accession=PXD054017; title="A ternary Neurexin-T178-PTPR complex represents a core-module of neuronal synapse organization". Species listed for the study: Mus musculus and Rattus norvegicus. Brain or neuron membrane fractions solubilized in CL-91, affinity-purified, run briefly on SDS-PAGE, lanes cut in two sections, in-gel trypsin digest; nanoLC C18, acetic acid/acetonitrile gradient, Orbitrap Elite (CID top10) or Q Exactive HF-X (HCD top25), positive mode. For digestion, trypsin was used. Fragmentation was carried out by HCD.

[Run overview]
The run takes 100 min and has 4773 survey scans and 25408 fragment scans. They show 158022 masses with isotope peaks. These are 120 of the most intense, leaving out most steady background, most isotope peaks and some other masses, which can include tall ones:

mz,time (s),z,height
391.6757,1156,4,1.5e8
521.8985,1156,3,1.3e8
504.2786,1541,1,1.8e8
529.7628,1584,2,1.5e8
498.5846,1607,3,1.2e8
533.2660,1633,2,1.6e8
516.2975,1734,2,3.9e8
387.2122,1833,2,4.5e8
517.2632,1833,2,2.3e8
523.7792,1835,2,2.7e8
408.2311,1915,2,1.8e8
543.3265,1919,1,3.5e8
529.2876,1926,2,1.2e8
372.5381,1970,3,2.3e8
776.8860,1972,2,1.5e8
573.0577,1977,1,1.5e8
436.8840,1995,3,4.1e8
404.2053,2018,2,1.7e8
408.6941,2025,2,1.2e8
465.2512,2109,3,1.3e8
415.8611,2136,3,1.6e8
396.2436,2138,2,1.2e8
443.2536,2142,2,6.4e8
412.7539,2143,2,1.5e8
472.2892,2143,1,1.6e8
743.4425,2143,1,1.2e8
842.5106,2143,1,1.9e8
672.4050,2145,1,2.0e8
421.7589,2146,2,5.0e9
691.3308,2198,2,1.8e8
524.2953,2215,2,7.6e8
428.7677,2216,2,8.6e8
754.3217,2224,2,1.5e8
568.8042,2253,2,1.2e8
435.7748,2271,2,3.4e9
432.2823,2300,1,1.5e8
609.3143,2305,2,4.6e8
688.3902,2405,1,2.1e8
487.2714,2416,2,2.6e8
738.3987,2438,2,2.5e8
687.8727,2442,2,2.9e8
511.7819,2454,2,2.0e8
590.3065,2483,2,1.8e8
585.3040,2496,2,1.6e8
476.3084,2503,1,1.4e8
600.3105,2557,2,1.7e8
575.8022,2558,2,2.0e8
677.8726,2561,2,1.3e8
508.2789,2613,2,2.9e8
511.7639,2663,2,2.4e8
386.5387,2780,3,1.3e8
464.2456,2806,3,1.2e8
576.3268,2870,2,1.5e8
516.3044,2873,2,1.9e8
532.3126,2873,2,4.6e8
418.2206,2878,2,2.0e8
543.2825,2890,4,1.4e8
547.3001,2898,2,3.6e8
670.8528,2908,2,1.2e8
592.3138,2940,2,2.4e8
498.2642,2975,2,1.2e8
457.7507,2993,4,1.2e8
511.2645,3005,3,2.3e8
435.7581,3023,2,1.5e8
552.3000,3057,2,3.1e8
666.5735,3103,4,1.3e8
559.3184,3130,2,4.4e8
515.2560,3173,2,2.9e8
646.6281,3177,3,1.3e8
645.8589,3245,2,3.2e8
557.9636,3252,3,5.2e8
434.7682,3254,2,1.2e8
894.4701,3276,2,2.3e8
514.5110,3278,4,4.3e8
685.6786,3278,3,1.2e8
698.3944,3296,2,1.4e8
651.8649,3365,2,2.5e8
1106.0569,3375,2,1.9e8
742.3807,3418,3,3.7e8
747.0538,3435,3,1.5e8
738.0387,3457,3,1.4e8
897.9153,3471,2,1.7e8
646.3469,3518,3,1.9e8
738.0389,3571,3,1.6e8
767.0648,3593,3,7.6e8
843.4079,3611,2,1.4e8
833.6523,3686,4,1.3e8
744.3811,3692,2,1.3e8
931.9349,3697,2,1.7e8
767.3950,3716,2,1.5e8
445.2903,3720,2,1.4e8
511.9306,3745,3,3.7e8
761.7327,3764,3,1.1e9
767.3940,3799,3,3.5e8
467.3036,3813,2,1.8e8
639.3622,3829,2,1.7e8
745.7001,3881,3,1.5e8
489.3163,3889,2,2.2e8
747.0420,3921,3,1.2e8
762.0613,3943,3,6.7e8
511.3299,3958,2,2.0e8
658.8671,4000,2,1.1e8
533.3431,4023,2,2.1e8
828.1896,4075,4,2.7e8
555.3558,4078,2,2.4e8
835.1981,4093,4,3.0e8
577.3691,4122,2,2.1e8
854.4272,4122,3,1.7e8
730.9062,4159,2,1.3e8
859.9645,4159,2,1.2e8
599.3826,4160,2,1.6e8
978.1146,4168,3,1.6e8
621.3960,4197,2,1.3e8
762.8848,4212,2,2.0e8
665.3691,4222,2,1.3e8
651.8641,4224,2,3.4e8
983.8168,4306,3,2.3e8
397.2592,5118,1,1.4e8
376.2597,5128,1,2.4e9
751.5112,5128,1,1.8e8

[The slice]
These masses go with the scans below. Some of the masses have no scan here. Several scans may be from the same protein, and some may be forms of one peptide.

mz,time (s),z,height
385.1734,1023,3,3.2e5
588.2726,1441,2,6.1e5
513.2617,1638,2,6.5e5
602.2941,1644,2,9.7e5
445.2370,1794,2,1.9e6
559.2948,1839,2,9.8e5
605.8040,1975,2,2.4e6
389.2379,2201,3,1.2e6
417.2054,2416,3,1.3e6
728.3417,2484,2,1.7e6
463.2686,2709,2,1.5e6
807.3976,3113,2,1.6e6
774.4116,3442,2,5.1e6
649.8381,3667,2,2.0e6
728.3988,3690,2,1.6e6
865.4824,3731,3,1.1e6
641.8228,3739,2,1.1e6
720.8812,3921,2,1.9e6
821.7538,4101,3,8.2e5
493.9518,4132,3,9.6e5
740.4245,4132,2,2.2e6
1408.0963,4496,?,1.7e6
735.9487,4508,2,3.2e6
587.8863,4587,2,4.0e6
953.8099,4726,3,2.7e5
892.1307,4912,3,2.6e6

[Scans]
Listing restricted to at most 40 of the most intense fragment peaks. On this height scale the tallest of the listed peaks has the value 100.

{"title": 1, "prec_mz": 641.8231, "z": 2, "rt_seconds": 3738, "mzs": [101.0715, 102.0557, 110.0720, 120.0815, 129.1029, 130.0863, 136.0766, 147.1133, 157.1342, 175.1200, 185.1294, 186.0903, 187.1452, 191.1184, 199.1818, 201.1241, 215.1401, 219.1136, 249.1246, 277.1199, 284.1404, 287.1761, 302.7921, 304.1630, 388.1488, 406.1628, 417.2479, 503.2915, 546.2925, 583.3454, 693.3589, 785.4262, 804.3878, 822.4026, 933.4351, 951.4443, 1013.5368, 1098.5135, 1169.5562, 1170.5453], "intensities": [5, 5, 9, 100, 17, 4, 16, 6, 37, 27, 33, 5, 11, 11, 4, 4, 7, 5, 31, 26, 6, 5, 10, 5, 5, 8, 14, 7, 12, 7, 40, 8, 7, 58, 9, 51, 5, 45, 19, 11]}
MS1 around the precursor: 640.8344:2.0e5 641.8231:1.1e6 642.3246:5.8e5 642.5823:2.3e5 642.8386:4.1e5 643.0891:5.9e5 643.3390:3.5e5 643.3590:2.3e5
ID: LAFEEFELER, confident, 99%
Source protein: CUB and sushi domain-containing protein 1 (Csmd1, Q923L3, Mus musculus)
Matched peaks:
102.0557  E immonium
120.0815  F immonium
157.1342  a2
175.1200  y1
185.1294  b2
191.1184  AF-CO internal
219.1136  AF internal
249.1246  FE-CO internal
277.1199  FE internal
304.1630  y2
406.1628  FEE internal
417.2479  y3
546.2925  y4
693.3589  y5
804.3878  y6-H2O
822.4026  y6
933.4351  y7-H2O
951.4443  y7
1098.5135  y8
1169.5562  y9

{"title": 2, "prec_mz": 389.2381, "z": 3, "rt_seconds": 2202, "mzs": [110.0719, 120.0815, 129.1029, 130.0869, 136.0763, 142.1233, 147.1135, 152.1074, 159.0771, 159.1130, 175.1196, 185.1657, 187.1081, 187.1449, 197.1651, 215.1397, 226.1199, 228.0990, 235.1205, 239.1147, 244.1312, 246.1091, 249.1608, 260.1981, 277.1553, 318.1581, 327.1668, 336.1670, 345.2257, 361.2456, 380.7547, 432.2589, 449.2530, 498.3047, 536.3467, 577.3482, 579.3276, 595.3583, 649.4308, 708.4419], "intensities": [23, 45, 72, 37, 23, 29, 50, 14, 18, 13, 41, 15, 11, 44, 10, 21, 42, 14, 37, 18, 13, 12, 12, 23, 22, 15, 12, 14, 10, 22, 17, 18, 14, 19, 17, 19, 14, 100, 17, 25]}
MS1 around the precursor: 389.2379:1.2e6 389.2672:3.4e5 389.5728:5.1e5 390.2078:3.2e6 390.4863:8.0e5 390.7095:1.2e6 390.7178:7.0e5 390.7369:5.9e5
ID: LTGSVLPHTIK, confident, 99%
Source protein: CUB and sushi domain-containing protein 1 (Csmd1, Q923L3, Mus musculus)
Matched peaks:
110.0719  H immonium
129.1029  y1-H2O
130.0869  y1-NH3
147.1135  y1
187.1449  a2
215.1397  b2
226.1199  GSV-H2O internal
228.0990  TGS-H2O internal
244.1312  GSV internal
246.1091  TGS internal
260.1981  y2
318.1581  PHT-H2O internal
336.1670  PHT internal
361.2456  y3
449.2530  LPHT internal
498.3047  y4
577.3482  y5-H2O
595.3583  y5
708.4419  y6

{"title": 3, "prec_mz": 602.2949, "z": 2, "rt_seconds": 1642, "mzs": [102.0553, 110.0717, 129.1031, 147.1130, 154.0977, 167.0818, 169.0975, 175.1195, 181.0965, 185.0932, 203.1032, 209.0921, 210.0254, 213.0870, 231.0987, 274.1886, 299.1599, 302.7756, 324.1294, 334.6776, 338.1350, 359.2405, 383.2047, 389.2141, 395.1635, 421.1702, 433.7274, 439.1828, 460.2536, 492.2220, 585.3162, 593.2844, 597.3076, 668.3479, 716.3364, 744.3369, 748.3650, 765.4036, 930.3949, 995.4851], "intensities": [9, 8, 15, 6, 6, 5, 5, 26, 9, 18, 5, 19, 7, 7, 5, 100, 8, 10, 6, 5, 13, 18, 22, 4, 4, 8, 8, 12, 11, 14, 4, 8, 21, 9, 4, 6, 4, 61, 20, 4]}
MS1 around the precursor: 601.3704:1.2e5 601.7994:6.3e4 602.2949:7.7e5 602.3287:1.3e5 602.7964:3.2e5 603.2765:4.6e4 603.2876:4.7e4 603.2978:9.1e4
ID: (pyro)-QPETPAHADVR, confident, 99%
Source protein: CUB and sushi domain-containing protein 1 (Csmd1, Q923L3, Mus musculus)
Matched peaks:
102.0553  E immonium
110.0717  H immonium
169.0975  PA internal
175.1195  y1
181.0965  a2
203.1032  ET-CO internal
209.0921  b2
213.0870  ET-H2O internal
231.0987  ET internal
274.1886  y2
299.1599  y5^2+
324.1294  HAD internal
334.6776  y6^2+
338.1350  b3
383.2047  y7^2+
389.2141  y3
421.1702  b4-H2O
433.7274  y8^2+
439.1828  b4
460.2536  y4
492.2220  PAHAD internal
593.2844  precursor-H2O^2+
597.3076  y5
668.3479  y6
716.3364  a7
744.3369  b7
765.4036  y7
930.3949  b9
995.4851  y9

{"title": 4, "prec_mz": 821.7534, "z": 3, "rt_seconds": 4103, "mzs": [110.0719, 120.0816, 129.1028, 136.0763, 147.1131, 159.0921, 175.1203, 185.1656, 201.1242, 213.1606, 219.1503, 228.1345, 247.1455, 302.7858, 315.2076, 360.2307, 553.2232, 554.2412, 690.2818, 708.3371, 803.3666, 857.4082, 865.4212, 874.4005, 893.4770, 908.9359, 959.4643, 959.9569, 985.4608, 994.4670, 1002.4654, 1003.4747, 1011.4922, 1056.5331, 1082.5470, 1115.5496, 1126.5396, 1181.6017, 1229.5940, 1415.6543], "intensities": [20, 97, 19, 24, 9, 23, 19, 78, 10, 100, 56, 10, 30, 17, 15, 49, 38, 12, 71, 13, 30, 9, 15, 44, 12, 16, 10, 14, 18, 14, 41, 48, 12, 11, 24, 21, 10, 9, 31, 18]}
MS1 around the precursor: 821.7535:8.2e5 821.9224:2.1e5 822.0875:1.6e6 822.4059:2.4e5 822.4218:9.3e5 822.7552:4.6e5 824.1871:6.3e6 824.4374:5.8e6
ID: LVFVSTSGGSLWNLQAIHSMC(cam)R, confident, 99%
Source protein: Protein dispatched homolog 2 (Disp2, D3ZBZ6, Rattus norvegicus)
Matched peaks:
110.0719  H immonium
120.0816  F immonium
159.0921  W immonium
175.1203  y1
185.1656  a2
201.1242  SL internal
213.1606  b2
219.1503  VF-CO internal
228.1345  NL internal
247.1455  VF internal
360.2307  b3
553.2232  y4
690.2818  y5
708.3371  y11^2+
803.3666  y6
865.4212  y15^2+
874.4005  y7
908.9359  y16^2+
959.4643  y17^2+
994.4670  y18-NH3^2+
1002.4654  y8
1003.4747  y8 13C
1056.5331  b20-NH3^2+
1115.5496  y9
1229.5940  y10
1415.6543  y11

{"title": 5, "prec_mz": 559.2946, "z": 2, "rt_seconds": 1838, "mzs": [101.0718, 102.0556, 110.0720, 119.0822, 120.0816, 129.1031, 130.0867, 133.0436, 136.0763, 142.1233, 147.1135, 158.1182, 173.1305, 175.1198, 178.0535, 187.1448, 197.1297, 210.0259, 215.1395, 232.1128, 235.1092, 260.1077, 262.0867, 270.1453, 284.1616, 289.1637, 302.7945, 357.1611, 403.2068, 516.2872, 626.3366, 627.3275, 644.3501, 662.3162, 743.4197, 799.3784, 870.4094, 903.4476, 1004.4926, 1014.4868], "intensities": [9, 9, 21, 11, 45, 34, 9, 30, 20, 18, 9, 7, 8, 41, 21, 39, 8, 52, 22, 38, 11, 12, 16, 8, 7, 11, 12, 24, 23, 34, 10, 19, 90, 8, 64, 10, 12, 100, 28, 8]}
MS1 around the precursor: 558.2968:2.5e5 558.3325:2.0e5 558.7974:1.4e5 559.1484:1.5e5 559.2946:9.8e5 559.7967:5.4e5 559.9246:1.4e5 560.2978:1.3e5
ID: ITC(cam)VQLNNR, confident, 99%
Source protein: CUB and sushi domain-containing protein 1 (Csmd1, Q923L3, Mus musculus)
Matched peaks:
101.0718  Q immonium
133.0436  C(cam) immonium
175.1198  y1
187.1448  a2
197.1297  b2-H2O
215.1395  b2
232.1128  C(cam)V-CO internal
260.1077  C(cam)V internal
262.0867  TC(cam) internal
289.1637  y2
357.1611  b3-H2O
403.2068  y3
516.2872  y4
627.3275  y5-NH3
644.3501  y5
743.4197  y6
903.4476  y7
1004.4926  y8

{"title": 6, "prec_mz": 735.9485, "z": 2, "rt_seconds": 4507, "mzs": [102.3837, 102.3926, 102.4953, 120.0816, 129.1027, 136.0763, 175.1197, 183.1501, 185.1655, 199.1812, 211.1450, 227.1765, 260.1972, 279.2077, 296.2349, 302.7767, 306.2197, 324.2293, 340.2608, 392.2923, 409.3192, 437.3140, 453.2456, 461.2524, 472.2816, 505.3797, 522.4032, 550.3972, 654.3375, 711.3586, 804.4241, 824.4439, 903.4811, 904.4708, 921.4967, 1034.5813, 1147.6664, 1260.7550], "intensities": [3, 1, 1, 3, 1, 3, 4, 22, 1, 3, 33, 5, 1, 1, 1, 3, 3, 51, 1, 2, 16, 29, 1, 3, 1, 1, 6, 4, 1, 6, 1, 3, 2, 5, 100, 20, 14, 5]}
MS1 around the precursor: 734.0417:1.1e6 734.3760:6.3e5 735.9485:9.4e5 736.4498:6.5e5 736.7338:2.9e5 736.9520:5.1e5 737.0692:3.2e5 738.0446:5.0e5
ID: LPILLPLGGQFFR, confident, 99%
Source protein: Protein dispatched homolog 2 (Disp2, D3ZBZ6, Rattus norvegicus)
Matched peaks:
120.0816  F immonium
175.1197  y1
183.1501  a2
199.1812  IL-CO internal
211.1450  b2
227.1765  IL internal
296.2349  a3
306.2197  b3-H2O
324.2293  b3
340.2608  ILL internal
409.3192  a4
437.3140  b4
453.2456  PLGGQ internal
461.2524  y8^2+
522.4032  a5
550.3972  b5
654.3375  y5
711.3586  y6
824.4439  y7
904.4708  y8-NH3
921.4967  y8
1034.5813  y9
1147.6664  y10
1260.7550  y11

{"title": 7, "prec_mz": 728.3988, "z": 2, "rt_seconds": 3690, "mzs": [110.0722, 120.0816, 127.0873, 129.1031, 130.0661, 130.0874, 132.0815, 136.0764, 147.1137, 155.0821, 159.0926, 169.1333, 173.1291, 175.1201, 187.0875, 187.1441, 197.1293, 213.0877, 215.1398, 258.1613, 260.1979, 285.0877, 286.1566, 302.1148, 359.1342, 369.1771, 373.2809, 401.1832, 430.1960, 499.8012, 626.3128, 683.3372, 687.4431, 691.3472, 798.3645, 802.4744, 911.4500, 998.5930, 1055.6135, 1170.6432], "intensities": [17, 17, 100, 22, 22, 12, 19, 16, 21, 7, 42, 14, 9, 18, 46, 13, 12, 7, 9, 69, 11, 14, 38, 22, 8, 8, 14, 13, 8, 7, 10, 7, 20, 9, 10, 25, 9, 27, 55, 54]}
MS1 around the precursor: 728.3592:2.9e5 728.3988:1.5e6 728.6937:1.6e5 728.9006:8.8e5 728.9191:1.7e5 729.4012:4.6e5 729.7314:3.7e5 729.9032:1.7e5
ID: VWDGPVDSNILLK, confident, 99%
Source protein: CUB and sushi domain-containing protein 1 (Csmd1, Q923L3, Mus musculus)
Matched peaks:
127.0873  GP-CO internal
129.1031  y1-H2O
130.0874  y1-NH3
147.1137  y1
155.0821  GP internal
159.0926  W immonium
169.1333  PV-CO internal
197.1293  PV internal
258.1613  a2
260.1979  y2
286.1566  b2
302.1148  WD internal
359.1342  WDG internal
369.1771  DGPV internal
373.2809  y3
401.1832  b3
430.1960  DSNI internal
499.8012  y9^2+
626.3128  PVDSNI internal
687.4431  y6
802.4744  y7
998.5930  y9
1055.6135  y10
1170.6432  y11

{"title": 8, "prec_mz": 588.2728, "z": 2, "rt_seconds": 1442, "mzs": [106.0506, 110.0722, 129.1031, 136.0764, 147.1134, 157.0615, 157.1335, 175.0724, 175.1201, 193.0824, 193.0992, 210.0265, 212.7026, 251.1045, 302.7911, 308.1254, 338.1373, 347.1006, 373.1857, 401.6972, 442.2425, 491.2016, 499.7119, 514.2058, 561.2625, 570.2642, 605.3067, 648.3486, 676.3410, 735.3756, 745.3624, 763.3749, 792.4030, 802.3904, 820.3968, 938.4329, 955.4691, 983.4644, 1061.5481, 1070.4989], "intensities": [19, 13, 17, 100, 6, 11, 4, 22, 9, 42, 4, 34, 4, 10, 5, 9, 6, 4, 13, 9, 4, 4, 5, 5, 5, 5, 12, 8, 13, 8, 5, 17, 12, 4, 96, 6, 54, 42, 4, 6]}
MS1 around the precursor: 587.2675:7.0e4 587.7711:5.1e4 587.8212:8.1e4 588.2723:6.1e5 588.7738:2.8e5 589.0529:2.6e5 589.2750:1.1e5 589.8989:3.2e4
ID: RPSTYASGYSS, confident, 99%
Source protein: Protein dispatched homolog 2 (Disp2, D3ZBZ6, Rattus norvegicus)
Matched peaks:
106.0506  y1
136.0764  Y immonium
175.0724  y2-H2O
193.0824  y2
251.1045  YS internal
308.1254  SGY internal
338.1373  y3-H2O
373.1857  b7-H2O^2+
401.6972  b8-H2O^2+
442.2425  b4
605.3067  b5
648.3486  a6
676.3410  b6
745.3624  b7-H2O
763.3749  b7
792.4030  a8
802.3904  b8-H2O
820.3968  b8
955.4691  a9
983.4644  b9
1070.4989  b10

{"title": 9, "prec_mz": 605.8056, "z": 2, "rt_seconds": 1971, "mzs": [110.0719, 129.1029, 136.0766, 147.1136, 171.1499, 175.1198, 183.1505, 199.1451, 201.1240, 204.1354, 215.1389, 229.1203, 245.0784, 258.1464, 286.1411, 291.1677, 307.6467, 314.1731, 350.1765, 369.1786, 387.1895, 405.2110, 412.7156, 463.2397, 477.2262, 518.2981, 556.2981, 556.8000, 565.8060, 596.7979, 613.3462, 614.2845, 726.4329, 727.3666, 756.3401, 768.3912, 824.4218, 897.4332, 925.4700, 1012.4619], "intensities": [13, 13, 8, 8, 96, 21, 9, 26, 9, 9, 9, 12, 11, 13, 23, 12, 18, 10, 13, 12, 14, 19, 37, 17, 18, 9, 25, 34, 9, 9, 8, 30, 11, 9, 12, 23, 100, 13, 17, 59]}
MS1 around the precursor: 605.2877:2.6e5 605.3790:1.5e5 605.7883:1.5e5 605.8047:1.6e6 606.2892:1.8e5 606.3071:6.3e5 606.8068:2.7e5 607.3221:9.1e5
ID: not identified

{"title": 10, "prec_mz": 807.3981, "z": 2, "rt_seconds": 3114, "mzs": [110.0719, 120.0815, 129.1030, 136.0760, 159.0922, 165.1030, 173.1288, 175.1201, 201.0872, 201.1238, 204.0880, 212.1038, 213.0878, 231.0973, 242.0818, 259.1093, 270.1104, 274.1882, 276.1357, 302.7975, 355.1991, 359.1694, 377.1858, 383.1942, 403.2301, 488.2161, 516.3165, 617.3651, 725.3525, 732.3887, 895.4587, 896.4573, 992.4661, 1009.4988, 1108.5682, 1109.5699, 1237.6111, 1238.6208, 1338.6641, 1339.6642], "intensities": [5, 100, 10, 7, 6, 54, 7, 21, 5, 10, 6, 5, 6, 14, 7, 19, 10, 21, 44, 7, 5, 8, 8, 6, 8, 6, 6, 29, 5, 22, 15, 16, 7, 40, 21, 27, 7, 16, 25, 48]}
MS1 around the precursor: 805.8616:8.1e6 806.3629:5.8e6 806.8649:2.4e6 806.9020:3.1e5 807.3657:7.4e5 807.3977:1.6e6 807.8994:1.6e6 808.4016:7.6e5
ID: FQTEVNYDTLEVR, confident, 99%
Source protein: CUB and sushi domain-containing protein 1 (Csmd1, Q923L3, Mus musculus)
Matched peaks:
120.0815  F immonium
136.0760  Y immonium
175.1201  y1
213.0878  TE-H2O internal
231.0973  TE internal
259.1093  b2-NH3
274.1882  y2
276.1357  b2
359.1694  b3-H2O
377.1858  b3
403.2301  y3
488.2161  b4-H2O
516.3165  y4
617.3651  y5
725.3525  y12-NH3^2+
732.3887  y6
895.4587  y7
896.4573  y7 13C
992.4661  y8-NH3
1009.4988  y8
1108.5682  y9
1109.5699  y9 13C
1237.6111  y10
1338.6641  y11

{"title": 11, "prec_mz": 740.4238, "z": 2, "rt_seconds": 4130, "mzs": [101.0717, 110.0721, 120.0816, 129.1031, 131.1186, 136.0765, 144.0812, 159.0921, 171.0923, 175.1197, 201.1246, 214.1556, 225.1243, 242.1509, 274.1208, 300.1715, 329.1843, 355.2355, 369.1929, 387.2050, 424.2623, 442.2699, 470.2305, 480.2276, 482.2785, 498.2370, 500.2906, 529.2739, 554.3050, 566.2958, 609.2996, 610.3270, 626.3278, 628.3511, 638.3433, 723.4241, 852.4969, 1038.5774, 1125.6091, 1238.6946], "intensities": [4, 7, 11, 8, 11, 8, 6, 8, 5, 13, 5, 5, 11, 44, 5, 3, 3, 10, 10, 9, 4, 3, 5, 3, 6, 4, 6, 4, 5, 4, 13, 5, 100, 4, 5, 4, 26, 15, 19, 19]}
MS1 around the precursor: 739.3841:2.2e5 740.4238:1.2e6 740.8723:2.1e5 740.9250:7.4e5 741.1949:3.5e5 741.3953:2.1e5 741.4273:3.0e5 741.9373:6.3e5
ID: IQLSWLLPPQER, confident, 99%
Source protein: Receptor-type tyrosine-protein phosphatase F (Ptprf, A2A8L5, Mus musculus)
Matched peaks:
101.0717  Q immonium
159.0921  W immonium
175.1197  y1
201.1246  LS internal
214.1556  a2
225.1243  b2-NH3
242.1509  b2
274.1208  SW internal
300.1715  WL internal
329.1843  QLS internal
355.2355  b3
369.1929  LSW-H2O internal
387.2050  LSW internal
442.2699  b4
500.2906  LSWL internal
529.2739  y4
554.3050  y9-H2O^2+
609.2996  y5-NH3
626.3278  y5
628.3511  b5
723.4241  b6-H2O
852.4969  y7
1038.5774  y8
1125.6091  y9
1238.6946  y10

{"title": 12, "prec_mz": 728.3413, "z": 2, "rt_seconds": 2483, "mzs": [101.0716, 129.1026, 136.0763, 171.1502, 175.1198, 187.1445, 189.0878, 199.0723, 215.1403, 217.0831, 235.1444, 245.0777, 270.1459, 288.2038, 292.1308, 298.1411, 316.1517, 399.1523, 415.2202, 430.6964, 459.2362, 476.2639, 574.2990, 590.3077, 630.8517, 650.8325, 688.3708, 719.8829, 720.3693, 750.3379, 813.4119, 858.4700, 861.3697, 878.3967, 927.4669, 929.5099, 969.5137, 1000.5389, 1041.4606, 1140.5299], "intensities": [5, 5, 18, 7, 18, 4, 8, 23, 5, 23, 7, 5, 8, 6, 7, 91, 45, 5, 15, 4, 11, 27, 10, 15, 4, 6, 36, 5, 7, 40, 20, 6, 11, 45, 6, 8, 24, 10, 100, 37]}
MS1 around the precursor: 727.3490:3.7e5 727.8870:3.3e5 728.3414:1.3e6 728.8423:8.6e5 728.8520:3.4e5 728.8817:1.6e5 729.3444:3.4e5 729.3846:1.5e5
ID: DTVVYQC(cam)NPGFR, confident, 99%
Source protein: CUB and sushi domain-containing protein 1 (Csmd1, Q923L3, Mus musculus) (or a close relative)
Matched peaks:
101.0716  Q immonium
136.0763  Y immonium
175.1198  y1
189.0878  a2
199.0723  b2-H2O
217.0831  b2
292.1308  YQ internal
298.1411  b3-H2O
316.1517  b3
415.2202  b4
459.2362  y4-NH3
476.2639  y4
590.3077  y5
750.3379  y6
861.3697  y7-NH3
878.3967  y7
1041.4606  y8
1140.5299  y9

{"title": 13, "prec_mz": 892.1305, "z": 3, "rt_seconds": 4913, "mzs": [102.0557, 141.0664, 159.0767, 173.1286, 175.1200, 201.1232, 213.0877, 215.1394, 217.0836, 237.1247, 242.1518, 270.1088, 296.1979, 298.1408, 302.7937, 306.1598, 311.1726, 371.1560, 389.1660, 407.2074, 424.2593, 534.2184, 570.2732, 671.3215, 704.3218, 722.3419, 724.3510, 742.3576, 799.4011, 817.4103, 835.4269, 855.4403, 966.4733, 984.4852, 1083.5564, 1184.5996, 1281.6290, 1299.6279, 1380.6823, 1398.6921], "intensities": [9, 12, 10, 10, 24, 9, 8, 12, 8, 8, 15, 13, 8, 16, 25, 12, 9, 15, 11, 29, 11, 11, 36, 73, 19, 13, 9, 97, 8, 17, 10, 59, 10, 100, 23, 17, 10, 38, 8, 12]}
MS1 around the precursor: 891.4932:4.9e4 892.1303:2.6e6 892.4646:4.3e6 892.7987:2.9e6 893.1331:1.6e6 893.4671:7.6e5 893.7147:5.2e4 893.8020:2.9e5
ID: GTETYGLIQVTLVDTVELATYTMR, confident, 99%
Source protein: Receptor-type tyrosine-protein phosphatase F (Ptprf, A2A8L5, Mus musculus)
Matched peaks:
102.0557  E immonium
141.0664  b2-H2O
159.0767  b2
173.1286  VT-CO internal
175.1200  y1
201.1232  VT internal
215.1394  TL internal
217.0836  DT internal
242.1518  IQ internal
270.1088  b3-H2O
306.1598  y2
371.1560  b4-H2O
389.1660  b4
407.2074  y3
534.2184  b5-H2O
570.2732  y4
671.3215  y5
704.3218  b7-H2O
722.3419  b7
724.3510  y6-H2O
742.3576  y6
817.4103  b8-H2O
835.4269  b8
855.4403  y7
966.4733  y8-H2O
984.4852  y8
1083.5564  y9
1184.5996  y10
1281.6290  y11-H2O
1299.6279  y11
1380.6823  y12-H2O
1398.6921  y12

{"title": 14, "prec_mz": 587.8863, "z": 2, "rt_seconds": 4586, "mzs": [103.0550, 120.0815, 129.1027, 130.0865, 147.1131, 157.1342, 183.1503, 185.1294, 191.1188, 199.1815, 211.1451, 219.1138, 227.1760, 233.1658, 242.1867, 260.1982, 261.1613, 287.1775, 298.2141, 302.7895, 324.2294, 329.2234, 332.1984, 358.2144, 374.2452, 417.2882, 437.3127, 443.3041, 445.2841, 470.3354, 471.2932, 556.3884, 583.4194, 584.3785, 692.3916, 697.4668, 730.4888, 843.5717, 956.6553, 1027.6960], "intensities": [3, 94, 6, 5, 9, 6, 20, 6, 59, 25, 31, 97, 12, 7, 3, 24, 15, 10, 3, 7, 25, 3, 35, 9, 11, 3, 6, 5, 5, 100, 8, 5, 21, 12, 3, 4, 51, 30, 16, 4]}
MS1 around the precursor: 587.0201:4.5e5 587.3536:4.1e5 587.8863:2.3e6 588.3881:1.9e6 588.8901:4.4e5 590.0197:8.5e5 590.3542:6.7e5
ID: FALLFLPIIK, confident, 99%
Source protein: Protein dispatched homolog 2 (Disp2, D3ZBZ6, Rattus norvegicus)
Matched peaks:
120.0815  F immonium
129.1027  y1-H2O
130.0865  y1-NH3
147.1131  y1
157.1342  AL-CO internal
183.1503  LP-CO internal
185.1294  AL internal
191.1188  a2
199.1815  LL-CO internal
211.1451  LP internal
219.1138  b2
227.1760  LL internal
233.1658  LF-CO internal
242.1867  y2-H2O
260.1982  y2
261.1613  LF internal
298.2141  ALL internal
324.2294  LPI internal
332.1984  b3
358.2144  FLP internal
374.2452  LLF internal
417.2882  a4
437.3127  LPII internal
445.2841  b4
470.3354  y4
583.4194  y5
730.4888  y6
843.5717  y7
956.6553  y8
1027.6960  y9

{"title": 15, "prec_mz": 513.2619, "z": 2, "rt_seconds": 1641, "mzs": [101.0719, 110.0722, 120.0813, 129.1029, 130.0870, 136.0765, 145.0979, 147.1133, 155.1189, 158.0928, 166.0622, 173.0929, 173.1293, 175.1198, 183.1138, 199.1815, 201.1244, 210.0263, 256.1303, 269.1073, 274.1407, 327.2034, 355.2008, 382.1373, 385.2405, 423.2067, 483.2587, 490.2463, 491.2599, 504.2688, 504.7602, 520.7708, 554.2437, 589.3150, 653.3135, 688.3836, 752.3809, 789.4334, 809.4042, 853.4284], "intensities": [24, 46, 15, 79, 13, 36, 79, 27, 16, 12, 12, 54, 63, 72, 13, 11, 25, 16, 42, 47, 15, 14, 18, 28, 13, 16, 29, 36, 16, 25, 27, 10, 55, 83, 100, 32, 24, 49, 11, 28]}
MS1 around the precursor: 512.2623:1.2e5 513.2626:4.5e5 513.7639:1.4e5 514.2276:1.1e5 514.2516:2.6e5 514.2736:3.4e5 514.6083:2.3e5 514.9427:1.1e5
ID: TATVVMM(ox)TR, likely, 80%; or TATVVM(ox)MTR, unlikely, 15%
Too few site-determining ions to place the modification firmly.
Source protein: Receptor-type tyrosine-protein phosphatase F (Ptprf, A2A8L5, Mus musculus)
Matched peaks (top candidate):
145.0979  a2
158.0928  y1-NH3
173.0929  b2
173.1293  TV-CO internal
175.1198  y1
183.1138  TV-H2O internal
201.1244  TV internal
256.1303  b3-H2O
274.1407  b3
355.2008  b4-H2O
423.2067  y3
490.2463  y4-CH4SO
554.2437  y4
589.3150  y5-CH4SO
653.3135  y5
688.3836  y6-CH4SO
752.3809  y6
789.4334  y7-CH4SO
853.4284  y7

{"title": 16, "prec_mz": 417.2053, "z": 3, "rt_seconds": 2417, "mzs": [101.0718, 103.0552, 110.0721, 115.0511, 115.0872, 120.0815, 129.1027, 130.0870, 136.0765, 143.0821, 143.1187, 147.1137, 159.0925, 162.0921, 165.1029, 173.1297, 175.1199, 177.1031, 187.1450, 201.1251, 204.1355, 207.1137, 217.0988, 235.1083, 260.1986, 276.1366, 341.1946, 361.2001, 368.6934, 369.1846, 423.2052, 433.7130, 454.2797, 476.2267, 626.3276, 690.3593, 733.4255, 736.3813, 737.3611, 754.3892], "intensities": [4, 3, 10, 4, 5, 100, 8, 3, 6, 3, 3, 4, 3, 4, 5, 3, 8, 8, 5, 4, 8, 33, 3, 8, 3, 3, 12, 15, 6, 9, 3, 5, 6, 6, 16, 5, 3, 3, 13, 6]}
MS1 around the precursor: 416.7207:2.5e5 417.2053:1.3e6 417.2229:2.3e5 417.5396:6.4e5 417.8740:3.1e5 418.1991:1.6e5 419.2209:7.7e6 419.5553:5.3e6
ID: GGFSFQGDIHGK, confident, 99%
Source protein: CUB and sushi domain-containing protein 1 (Csmd1, Q923L3, Mus musculus)
Matched peaks:
101.0718  Q immonium
110.0721  H immonium
115.0511  b2
120.0815  F immonium
129.1027  y1-H2O
130.0870  y1-NH3
147.1137  y1
204.1355  y2
207.1137  FS-CO internal
217.0988  FS-H2O internal
235.1083  FS internal
276.1366  FQ internal
341.1946  y3
368.6934  y7-H2O^2+
369.1846  y7-NH3^2+
454.2797  y4
626.3276  y6
736.3813  y7-H2O
737.3611  y7-NH3
754.3892  y7

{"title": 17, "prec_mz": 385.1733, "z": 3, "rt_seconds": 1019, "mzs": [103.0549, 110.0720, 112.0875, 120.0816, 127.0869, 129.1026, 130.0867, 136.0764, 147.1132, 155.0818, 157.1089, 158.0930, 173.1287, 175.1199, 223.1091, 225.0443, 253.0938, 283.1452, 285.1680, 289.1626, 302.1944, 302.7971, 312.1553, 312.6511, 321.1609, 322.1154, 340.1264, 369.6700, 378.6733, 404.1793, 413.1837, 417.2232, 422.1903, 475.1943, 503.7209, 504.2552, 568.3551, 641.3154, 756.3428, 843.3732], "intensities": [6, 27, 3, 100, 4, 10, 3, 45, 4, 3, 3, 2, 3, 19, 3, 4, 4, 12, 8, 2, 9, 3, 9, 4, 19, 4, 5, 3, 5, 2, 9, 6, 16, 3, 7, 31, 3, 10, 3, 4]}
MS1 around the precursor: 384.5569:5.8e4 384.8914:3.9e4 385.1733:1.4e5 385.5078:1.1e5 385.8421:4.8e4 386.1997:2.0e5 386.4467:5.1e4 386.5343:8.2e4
ID: FYSDHSQNR, confident, 99%
Source protein: CUB and sushi domain-containing protein 1 (Csmd1, Q923L3, Mus musculus)
Matched peaks:
110.0720  H immonium
112.0875  R-NH3 immonium
120.0816  F immonium
136.0764  Y immonium
157.1089  y1-H2O
158.0930  y1-NH3
175.1199  y1
253.0938  DH internal
283.1452  a2
289.1626  y2
312.1553  y5-H2O^2+
312.6511  y5-NH3^2+
321.1609  y5^2+
322.1154  SDH-H2O internal
340.1264  SDH internal
369.6700  y6-H2O^2+
378.6733  y6^2+
413.1837  y7-H2O^2+
417.2232  y3
422.1903  y7^2+
503.7209  y8^2+
504.2552  y4
641.3154  y5
756.3428  y6
843.3732  y7

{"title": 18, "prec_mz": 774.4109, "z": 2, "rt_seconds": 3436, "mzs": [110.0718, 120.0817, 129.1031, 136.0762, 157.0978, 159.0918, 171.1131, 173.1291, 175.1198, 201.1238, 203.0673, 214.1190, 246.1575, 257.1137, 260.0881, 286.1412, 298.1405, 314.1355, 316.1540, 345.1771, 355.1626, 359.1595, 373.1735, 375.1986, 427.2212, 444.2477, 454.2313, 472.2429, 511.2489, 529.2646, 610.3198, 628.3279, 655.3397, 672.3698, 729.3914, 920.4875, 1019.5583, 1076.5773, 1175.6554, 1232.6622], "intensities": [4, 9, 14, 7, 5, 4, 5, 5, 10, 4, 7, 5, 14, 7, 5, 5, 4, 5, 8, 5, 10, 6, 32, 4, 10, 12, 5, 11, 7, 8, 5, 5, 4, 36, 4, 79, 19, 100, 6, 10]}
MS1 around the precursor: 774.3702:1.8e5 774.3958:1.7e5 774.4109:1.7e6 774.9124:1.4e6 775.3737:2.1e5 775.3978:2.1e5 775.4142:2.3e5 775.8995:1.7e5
ID: SDLGVGVFTPTVEAR, confident, 99%
Source protein: Receptor-type tyrosine-protein phosphatase F (Ptprf, A2A8L5, Mus musculus)
Matched peaks:
120.0817  F immonium
129.1031  GV-CO internal
157.0978  GV internal
171.1131  LG internal
173.1291  TV-CO internal
175.1198  y1
201.1238  TV internal
203.0673  b2
214.1190  GVG internal
246.1575  y2
286.1412  DLG internal
298.1405  b3-H2O
316.1540  b3
345.1771  a4
355.1626  b4-H2O
373.1735  b4
375.1986  y3
427.2212  PTVE internal
444.2477  a5
454.2313  b5-H2O
472.2429  b5
511.2489  b6-H2O
529.2646  b6
610.3198  b7-H2O
628.3279  b7
655.3397  y6-NH3
672.3698  y6
920.4875  y8
1019.5583  y9
1076.5773  y10
1175.6554  y11
1232.6622  y12

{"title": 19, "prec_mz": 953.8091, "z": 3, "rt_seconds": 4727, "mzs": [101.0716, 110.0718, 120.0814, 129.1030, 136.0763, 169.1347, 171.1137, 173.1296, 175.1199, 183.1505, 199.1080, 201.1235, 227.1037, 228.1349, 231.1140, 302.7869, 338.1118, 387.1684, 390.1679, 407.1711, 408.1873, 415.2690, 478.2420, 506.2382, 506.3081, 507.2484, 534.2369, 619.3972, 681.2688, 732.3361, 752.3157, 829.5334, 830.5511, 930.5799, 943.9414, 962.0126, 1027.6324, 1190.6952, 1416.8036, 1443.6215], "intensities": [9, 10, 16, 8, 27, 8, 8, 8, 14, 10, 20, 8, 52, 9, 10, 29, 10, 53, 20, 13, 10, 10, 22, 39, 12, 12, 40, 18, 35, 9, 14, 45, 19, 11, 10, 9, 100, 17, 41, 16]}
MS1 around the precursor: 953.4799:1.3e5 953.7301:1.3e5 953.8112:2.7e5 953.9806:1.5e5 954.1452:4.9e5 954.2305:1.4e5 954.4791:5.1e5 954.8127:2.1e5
ID: (pyro)-QFQFM(ox)AWPDHGVPEYPTPILAFLR, confident, 99%
Source protein: Receptor-type tyrosine-protein phosphatase F (Ptprf, A2A8L5, Mus musculus)
Matched peaks:
101.0716  Q immonium
110.0718  H immonium
120.0814  F immonium
136.0763  Y immonium
171.1137  PT-CO internal
175.1199  y1
199.1080  PT internal
227.1037  PE internal
231.1140  a2
387.1684  b3
390.1679  PEY internal
407.1711  PDHG internal
415.2690  y7^2+
506.2382  a4
506.3081  y4
534.2369  b4
619.3972  y5
681.2688  b5
752.3157  b6
829.5334  y7
930.5799  y8
1027.6324  y9
1190.6952  y10
1416.8036  y12
1443.6215  b12

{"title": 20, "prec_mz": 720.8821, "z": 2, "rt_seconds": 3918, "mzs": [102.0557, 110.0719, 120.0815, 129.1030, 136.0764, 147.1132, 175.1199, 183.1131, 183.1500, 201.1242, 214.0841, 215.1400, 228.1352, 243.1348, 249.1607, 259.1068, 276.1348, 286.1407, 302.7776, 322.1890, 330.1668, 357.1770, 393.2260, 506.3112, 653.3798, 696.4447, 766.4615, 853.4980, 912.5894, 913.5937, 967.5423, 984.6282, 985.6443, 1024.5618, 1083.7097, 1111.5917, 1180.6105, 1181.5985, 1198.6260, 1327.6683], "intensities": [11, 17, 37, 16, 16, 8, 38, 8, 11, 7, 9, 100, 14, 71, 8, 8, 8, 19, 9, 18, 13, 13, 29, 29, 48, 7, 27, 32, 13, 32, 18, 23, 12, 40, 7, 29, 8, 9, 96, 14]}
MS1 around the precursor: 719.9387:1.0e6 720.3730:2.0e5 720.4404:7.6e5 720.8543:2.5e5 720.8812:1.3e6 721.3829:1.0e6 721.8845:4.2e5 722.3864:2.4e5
ID: IESSGNSLFLAFR, confident, 99%
Source protein: CUB and sushi domain-containing protein 1 (Csmd1, Q923L3, Mus musculus)
Matched peaks:
102.0557  E immonium
120.0815  F immonium
175.1199  y1
183.1131  SL-H2O internal
201.1242  SL internal
215.1400  a2
243.1348  b2
259.1068  SGN internal
322.1890  y2
330.1668  b3
393.2260  y3
506.3112  y4
653.3798  y5
766.4615  y6
853.4980  y7
967.5423  y8
1024.5618  y9
1111.5917  y10
1180.6105  y11-H2O
1181.5985  y11-NH3
1198.6260  y11
1327.6683  y12

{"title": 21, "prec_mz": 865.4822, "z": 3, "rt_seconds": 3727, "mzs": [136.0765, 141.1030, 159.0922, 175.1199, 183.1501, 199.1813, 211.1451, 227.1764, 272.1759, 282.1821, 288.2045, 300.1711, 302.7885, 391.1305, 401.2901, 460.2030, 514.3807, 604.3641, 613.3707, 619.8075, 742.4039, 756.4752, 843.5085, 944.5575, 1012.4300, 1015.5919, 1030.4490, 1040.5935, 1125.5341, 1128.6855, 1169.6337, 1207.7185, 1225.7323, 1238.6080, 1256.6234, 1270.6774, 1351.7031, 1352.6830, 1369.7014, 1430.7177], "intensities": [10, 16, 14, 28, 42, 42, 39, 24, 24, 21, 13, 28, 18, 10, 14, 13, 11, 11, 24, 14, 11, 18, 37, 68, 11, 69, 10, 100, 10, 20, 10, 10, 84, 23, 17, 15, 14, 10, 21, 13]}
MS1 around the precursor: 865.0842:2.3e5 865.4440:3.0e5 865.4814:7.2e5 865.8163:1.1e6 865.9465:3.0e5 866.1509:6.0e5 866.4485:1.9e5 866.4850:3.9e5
ID: LLSSLSGSHSGETLPLATSNQILLR, confident, 99%
Source protein: CUB and sushi domain-containing protein 1 (Csmd1, Q923L3, Mus musculus)
Matched peaks:
175.1199  y1
183.1501  LP-CO internal
199.1813  a2
211.1451  LP internal
227.1764  b2
282.1821  PLA internal
288.2045  y2
401.2901  y3
604.3641  y11-H2O^2+
613.3707  y11^2+
619.8075  b13-H2O^2+
756.4752  y6
843.5085  y7
944.5575  y8
1015.5919  y9
1128.6855  y10
1207.7185  y11-H2O
1225.7323  y11
1238.6080  b13-H2O
1256.6234  b13
1351.7031  b14-H2O
1369.7014  b14
Probable co-eluting peptide: IWC(cam)TEPSPGIVAFPR [z=2] - b2 300.1711, b3 460.2030, y10 1040.5935, y11 1169.6337, y12 1270.6774, y13 1430.7177

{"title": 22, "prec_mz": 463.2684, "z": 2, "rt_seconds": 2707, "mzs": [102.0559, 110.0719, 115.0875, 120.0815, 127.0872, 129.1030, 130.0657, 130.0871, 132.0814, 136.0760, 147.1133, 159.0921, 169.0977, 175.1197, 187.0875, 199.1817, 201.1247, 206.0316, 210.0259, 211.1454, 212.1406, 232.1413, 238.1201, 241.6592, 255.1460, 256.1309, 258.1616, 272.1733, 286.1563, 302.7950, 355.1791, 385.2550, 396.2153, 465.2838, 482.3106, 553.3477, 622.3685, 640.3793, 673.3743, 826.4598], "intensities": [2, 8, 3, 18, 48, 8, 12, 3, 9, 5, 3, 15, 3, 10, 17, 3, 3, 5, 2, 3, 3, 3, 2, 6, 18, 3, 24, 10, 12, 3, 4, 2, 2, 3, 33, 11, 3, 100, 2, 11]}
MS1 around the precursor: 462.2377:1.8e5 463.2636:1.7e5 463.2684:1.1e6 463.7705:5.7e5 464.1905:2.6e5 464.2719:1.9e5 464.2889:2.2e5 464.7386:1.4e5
ID: VWSAPLPR, confident, 99%
Source protein: CUB and sushi domain-containing protein 1 (Csmd1, Q923L3, Mus musculus) (or a close relative)
Matched peaks:
159.0921  W immonium
169.0977  AP internal
175.1197  y1
211.1454  PL internal
238.1201  SAP-H2O internal
241.6592  y4^2+
255.1460  y2-NH3
256.1309  SAP internal
258.1616  a2
272.1733  y2
286.1563  b2
355.1791  b3-H2O
385.2550  y3
465.2838  y4-NH3
482.3106  y4
553.3477  y5
622.3685  y6-H2O
640.3793  y6
826.4598  y7

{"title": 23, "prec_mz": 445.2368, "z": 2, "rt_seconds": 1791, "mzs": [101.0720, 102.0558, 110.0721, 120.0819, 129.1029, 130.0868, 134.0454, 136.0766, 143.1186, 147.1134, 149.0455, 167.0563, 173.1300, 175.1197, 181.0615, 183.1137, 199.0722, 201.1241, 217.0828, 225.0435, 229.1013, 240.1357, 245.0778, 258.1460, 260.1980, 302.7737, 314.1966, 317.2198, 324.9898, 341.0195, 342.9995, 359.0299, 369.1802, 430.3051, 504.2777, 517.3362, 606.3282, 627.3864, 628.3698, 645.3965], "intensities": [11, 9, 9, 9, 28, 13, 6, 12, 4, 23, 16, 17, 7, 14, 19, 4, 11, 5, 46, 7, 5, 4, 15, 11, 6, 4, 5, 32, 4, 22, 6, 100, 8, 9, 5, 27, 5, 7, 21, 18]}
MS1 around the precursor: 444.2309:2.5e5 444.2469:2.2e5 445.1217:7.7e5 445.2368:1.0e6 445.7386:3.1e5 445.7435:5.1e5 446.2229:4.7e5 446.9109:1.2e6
ID: DEQSIGLK, confident, 99%
Source protein: Receptor-type tyrosine-protein phosphatase F (Ptprf, A2A8L5, Mus musculus)
Matched peaks:
101.0720  Q immonium
102.0558  E immonium
129.1029  y1-H2O
130.0868  y1-NH3
147.1134  y1
217.0828  a2
240.1357  SIG-H2O internal
245.0778  b2
258.1460  SIG internal
260.1980  y2
314.1966  y6-H2O^2+
317.2198  y3
430.3051  y4
517.3362  y5
627.3864  y6-H2O
628.3698  y6-NH3
645.3965  y6

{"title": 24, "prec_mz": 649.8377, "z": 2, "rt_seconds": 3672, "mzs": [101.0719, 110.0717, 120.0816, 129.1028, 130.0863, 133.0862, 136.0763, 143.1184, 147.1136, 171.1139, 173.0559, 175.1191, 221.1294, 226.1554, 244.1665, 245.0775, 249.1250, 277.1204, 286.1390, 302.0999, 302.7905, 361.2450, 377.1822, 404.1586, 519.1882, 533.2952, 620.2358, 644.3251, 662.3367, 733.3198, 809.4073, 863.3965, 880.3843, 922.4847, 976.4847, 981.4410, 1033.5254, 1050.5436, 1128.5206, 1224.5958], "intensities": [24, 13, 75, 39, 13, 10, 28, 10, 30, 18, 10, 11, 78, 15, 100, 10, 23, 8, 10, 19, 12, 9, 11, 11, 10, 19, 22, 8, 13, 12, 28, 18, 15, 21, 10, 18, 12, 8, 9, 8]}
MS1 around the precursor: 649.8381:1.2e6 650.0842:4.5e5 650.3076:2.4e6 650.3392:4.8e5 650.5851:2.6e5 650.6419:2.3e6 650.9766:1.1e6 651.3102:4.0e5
ID: TFQLFEGDTLK, confident, 99%
Source protein: CUB and sushi domain-containing protein 1 (Csmd1, Q923L3, Mus musculus)
Matched peaks:
101.0719  Q immonium
120.0816  F immonium
129.1028  y1-H2O
130.0863  y1-NH3
147.1136  y1
173.0559  GD internal
221.1294  a2
249.1250  b2
277.1204  FE internal
302.0999  EGD internal
361.2450  y3
377.1822  b3
533.2952  y5
644.3251  y6-H2O
662.3367  y6
809.4073  y7
922.4847  y8
1033.5254  y9-NH3
1050.5436  y9
Probable co-eluting peptide: IGDEYFTFITDC(cam)KDPK [z=3] - b2 171.1139, y2 244.1665, b3 286.1390, y7 863.3965, y8 976.4847, y10 1224.5958

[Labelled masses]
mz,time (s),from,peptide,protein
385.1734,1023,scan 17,FYSDHSQNR,Csmd1
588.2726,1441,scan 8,RPSTYASGYSS,Disp2
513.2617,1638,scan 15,TATVVMM(ox)TR (site uncertain),Ptprf
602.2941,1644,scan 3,(pyro)-QPETPAHADVR,Csmd1
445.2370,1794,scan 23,DEQSIGLK,Ptprf
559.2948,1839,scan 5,ITC(cam)VQLNNR,Csmd1
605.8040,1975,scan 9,unknown,-
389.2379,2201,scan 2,LTGSVLPHTIK,Csmd1
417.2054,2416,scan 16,GGFSFQGDIHGK,Csmd1
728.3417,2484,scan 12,DTVVYQC(cam)NPGFR,Csmd1 (or a close relative)
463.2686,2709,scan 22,VWSAPLPR,Csmd1 (or a close relative)
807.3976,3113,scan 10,FQTEVNYDTLEVR,Csmd1
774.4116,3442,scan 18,SDLGVGVFTPTVEAR,Ptprf
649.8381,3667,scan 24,TFQLFEGDTLK,Csmd1
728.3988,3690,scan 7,VWDGPVDSNILLK,Csmd1
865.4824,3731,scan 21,LLSSLSGSHSGETLPLATSNQILLR,Csmd1
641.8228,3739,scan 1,LAFEEFELER,Csmd1
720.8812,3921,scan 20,IESSGNSLFLAFR,Csmd1
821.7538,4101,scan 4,LVFVSTSGGSLWNLQAIHSMC(cam)R,Disp2
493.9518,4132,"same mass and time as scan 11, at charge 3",IQLSWLLPPQER,Ptprf
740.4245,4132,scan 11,IQLSWLLPPQER,Ptprf
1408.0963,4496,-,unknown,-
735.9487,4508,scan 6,LPILLPLGGQFFR,Disp2
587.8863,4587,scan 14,FALLFLPIIK,Disp2
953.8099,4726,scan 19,(pyro)-QFQFM(ox)AWPDHGVPEYPTPILAFLR,Ptprf
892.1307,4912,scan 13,GTETYGLIQVTLVDTVELATYTMR,Ptprf

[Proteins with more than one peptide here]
- Scans 1, 2, 3, 5, 7, 10, 12, 16, 17, 20, 21, 22 and 24: 13 peptides of CUB and sushi domain-containing protein 1 (Csmd1, Q923L3, Mus musculus). These scans cover residues 452-461, 803-815, 999-1009, 1092-1099, 1148-1158, 1334-1346, 1429-1437, 1530-1542, 1690-1714, 2064-2072, 2700-2711, 3277-3287 and 3446-3457 of its 3564 residues. 2 of the peptides could also come from a close relative.
- Scans 4, 6, 8 and 14: 4 peptides of Protein dispatched homolog 2 (Disp2, D3ZBZ6, Rattus norvegicus). These scans cover residues 244-265, 390-399, 684-696 and 1336-1346 of its 1346 residues.
- Scans 11, 13, 15, 18, 19 and 23: 6 peptides of Receptor-type tyrosine-protein phosphatase F (Ptprf, A2A8L5, Mus musculus). These scans cover residues 528-539, 586-600, 1287-1294, 1434-1442, 1459-1482 and 1499-1522 of its 1898 residues.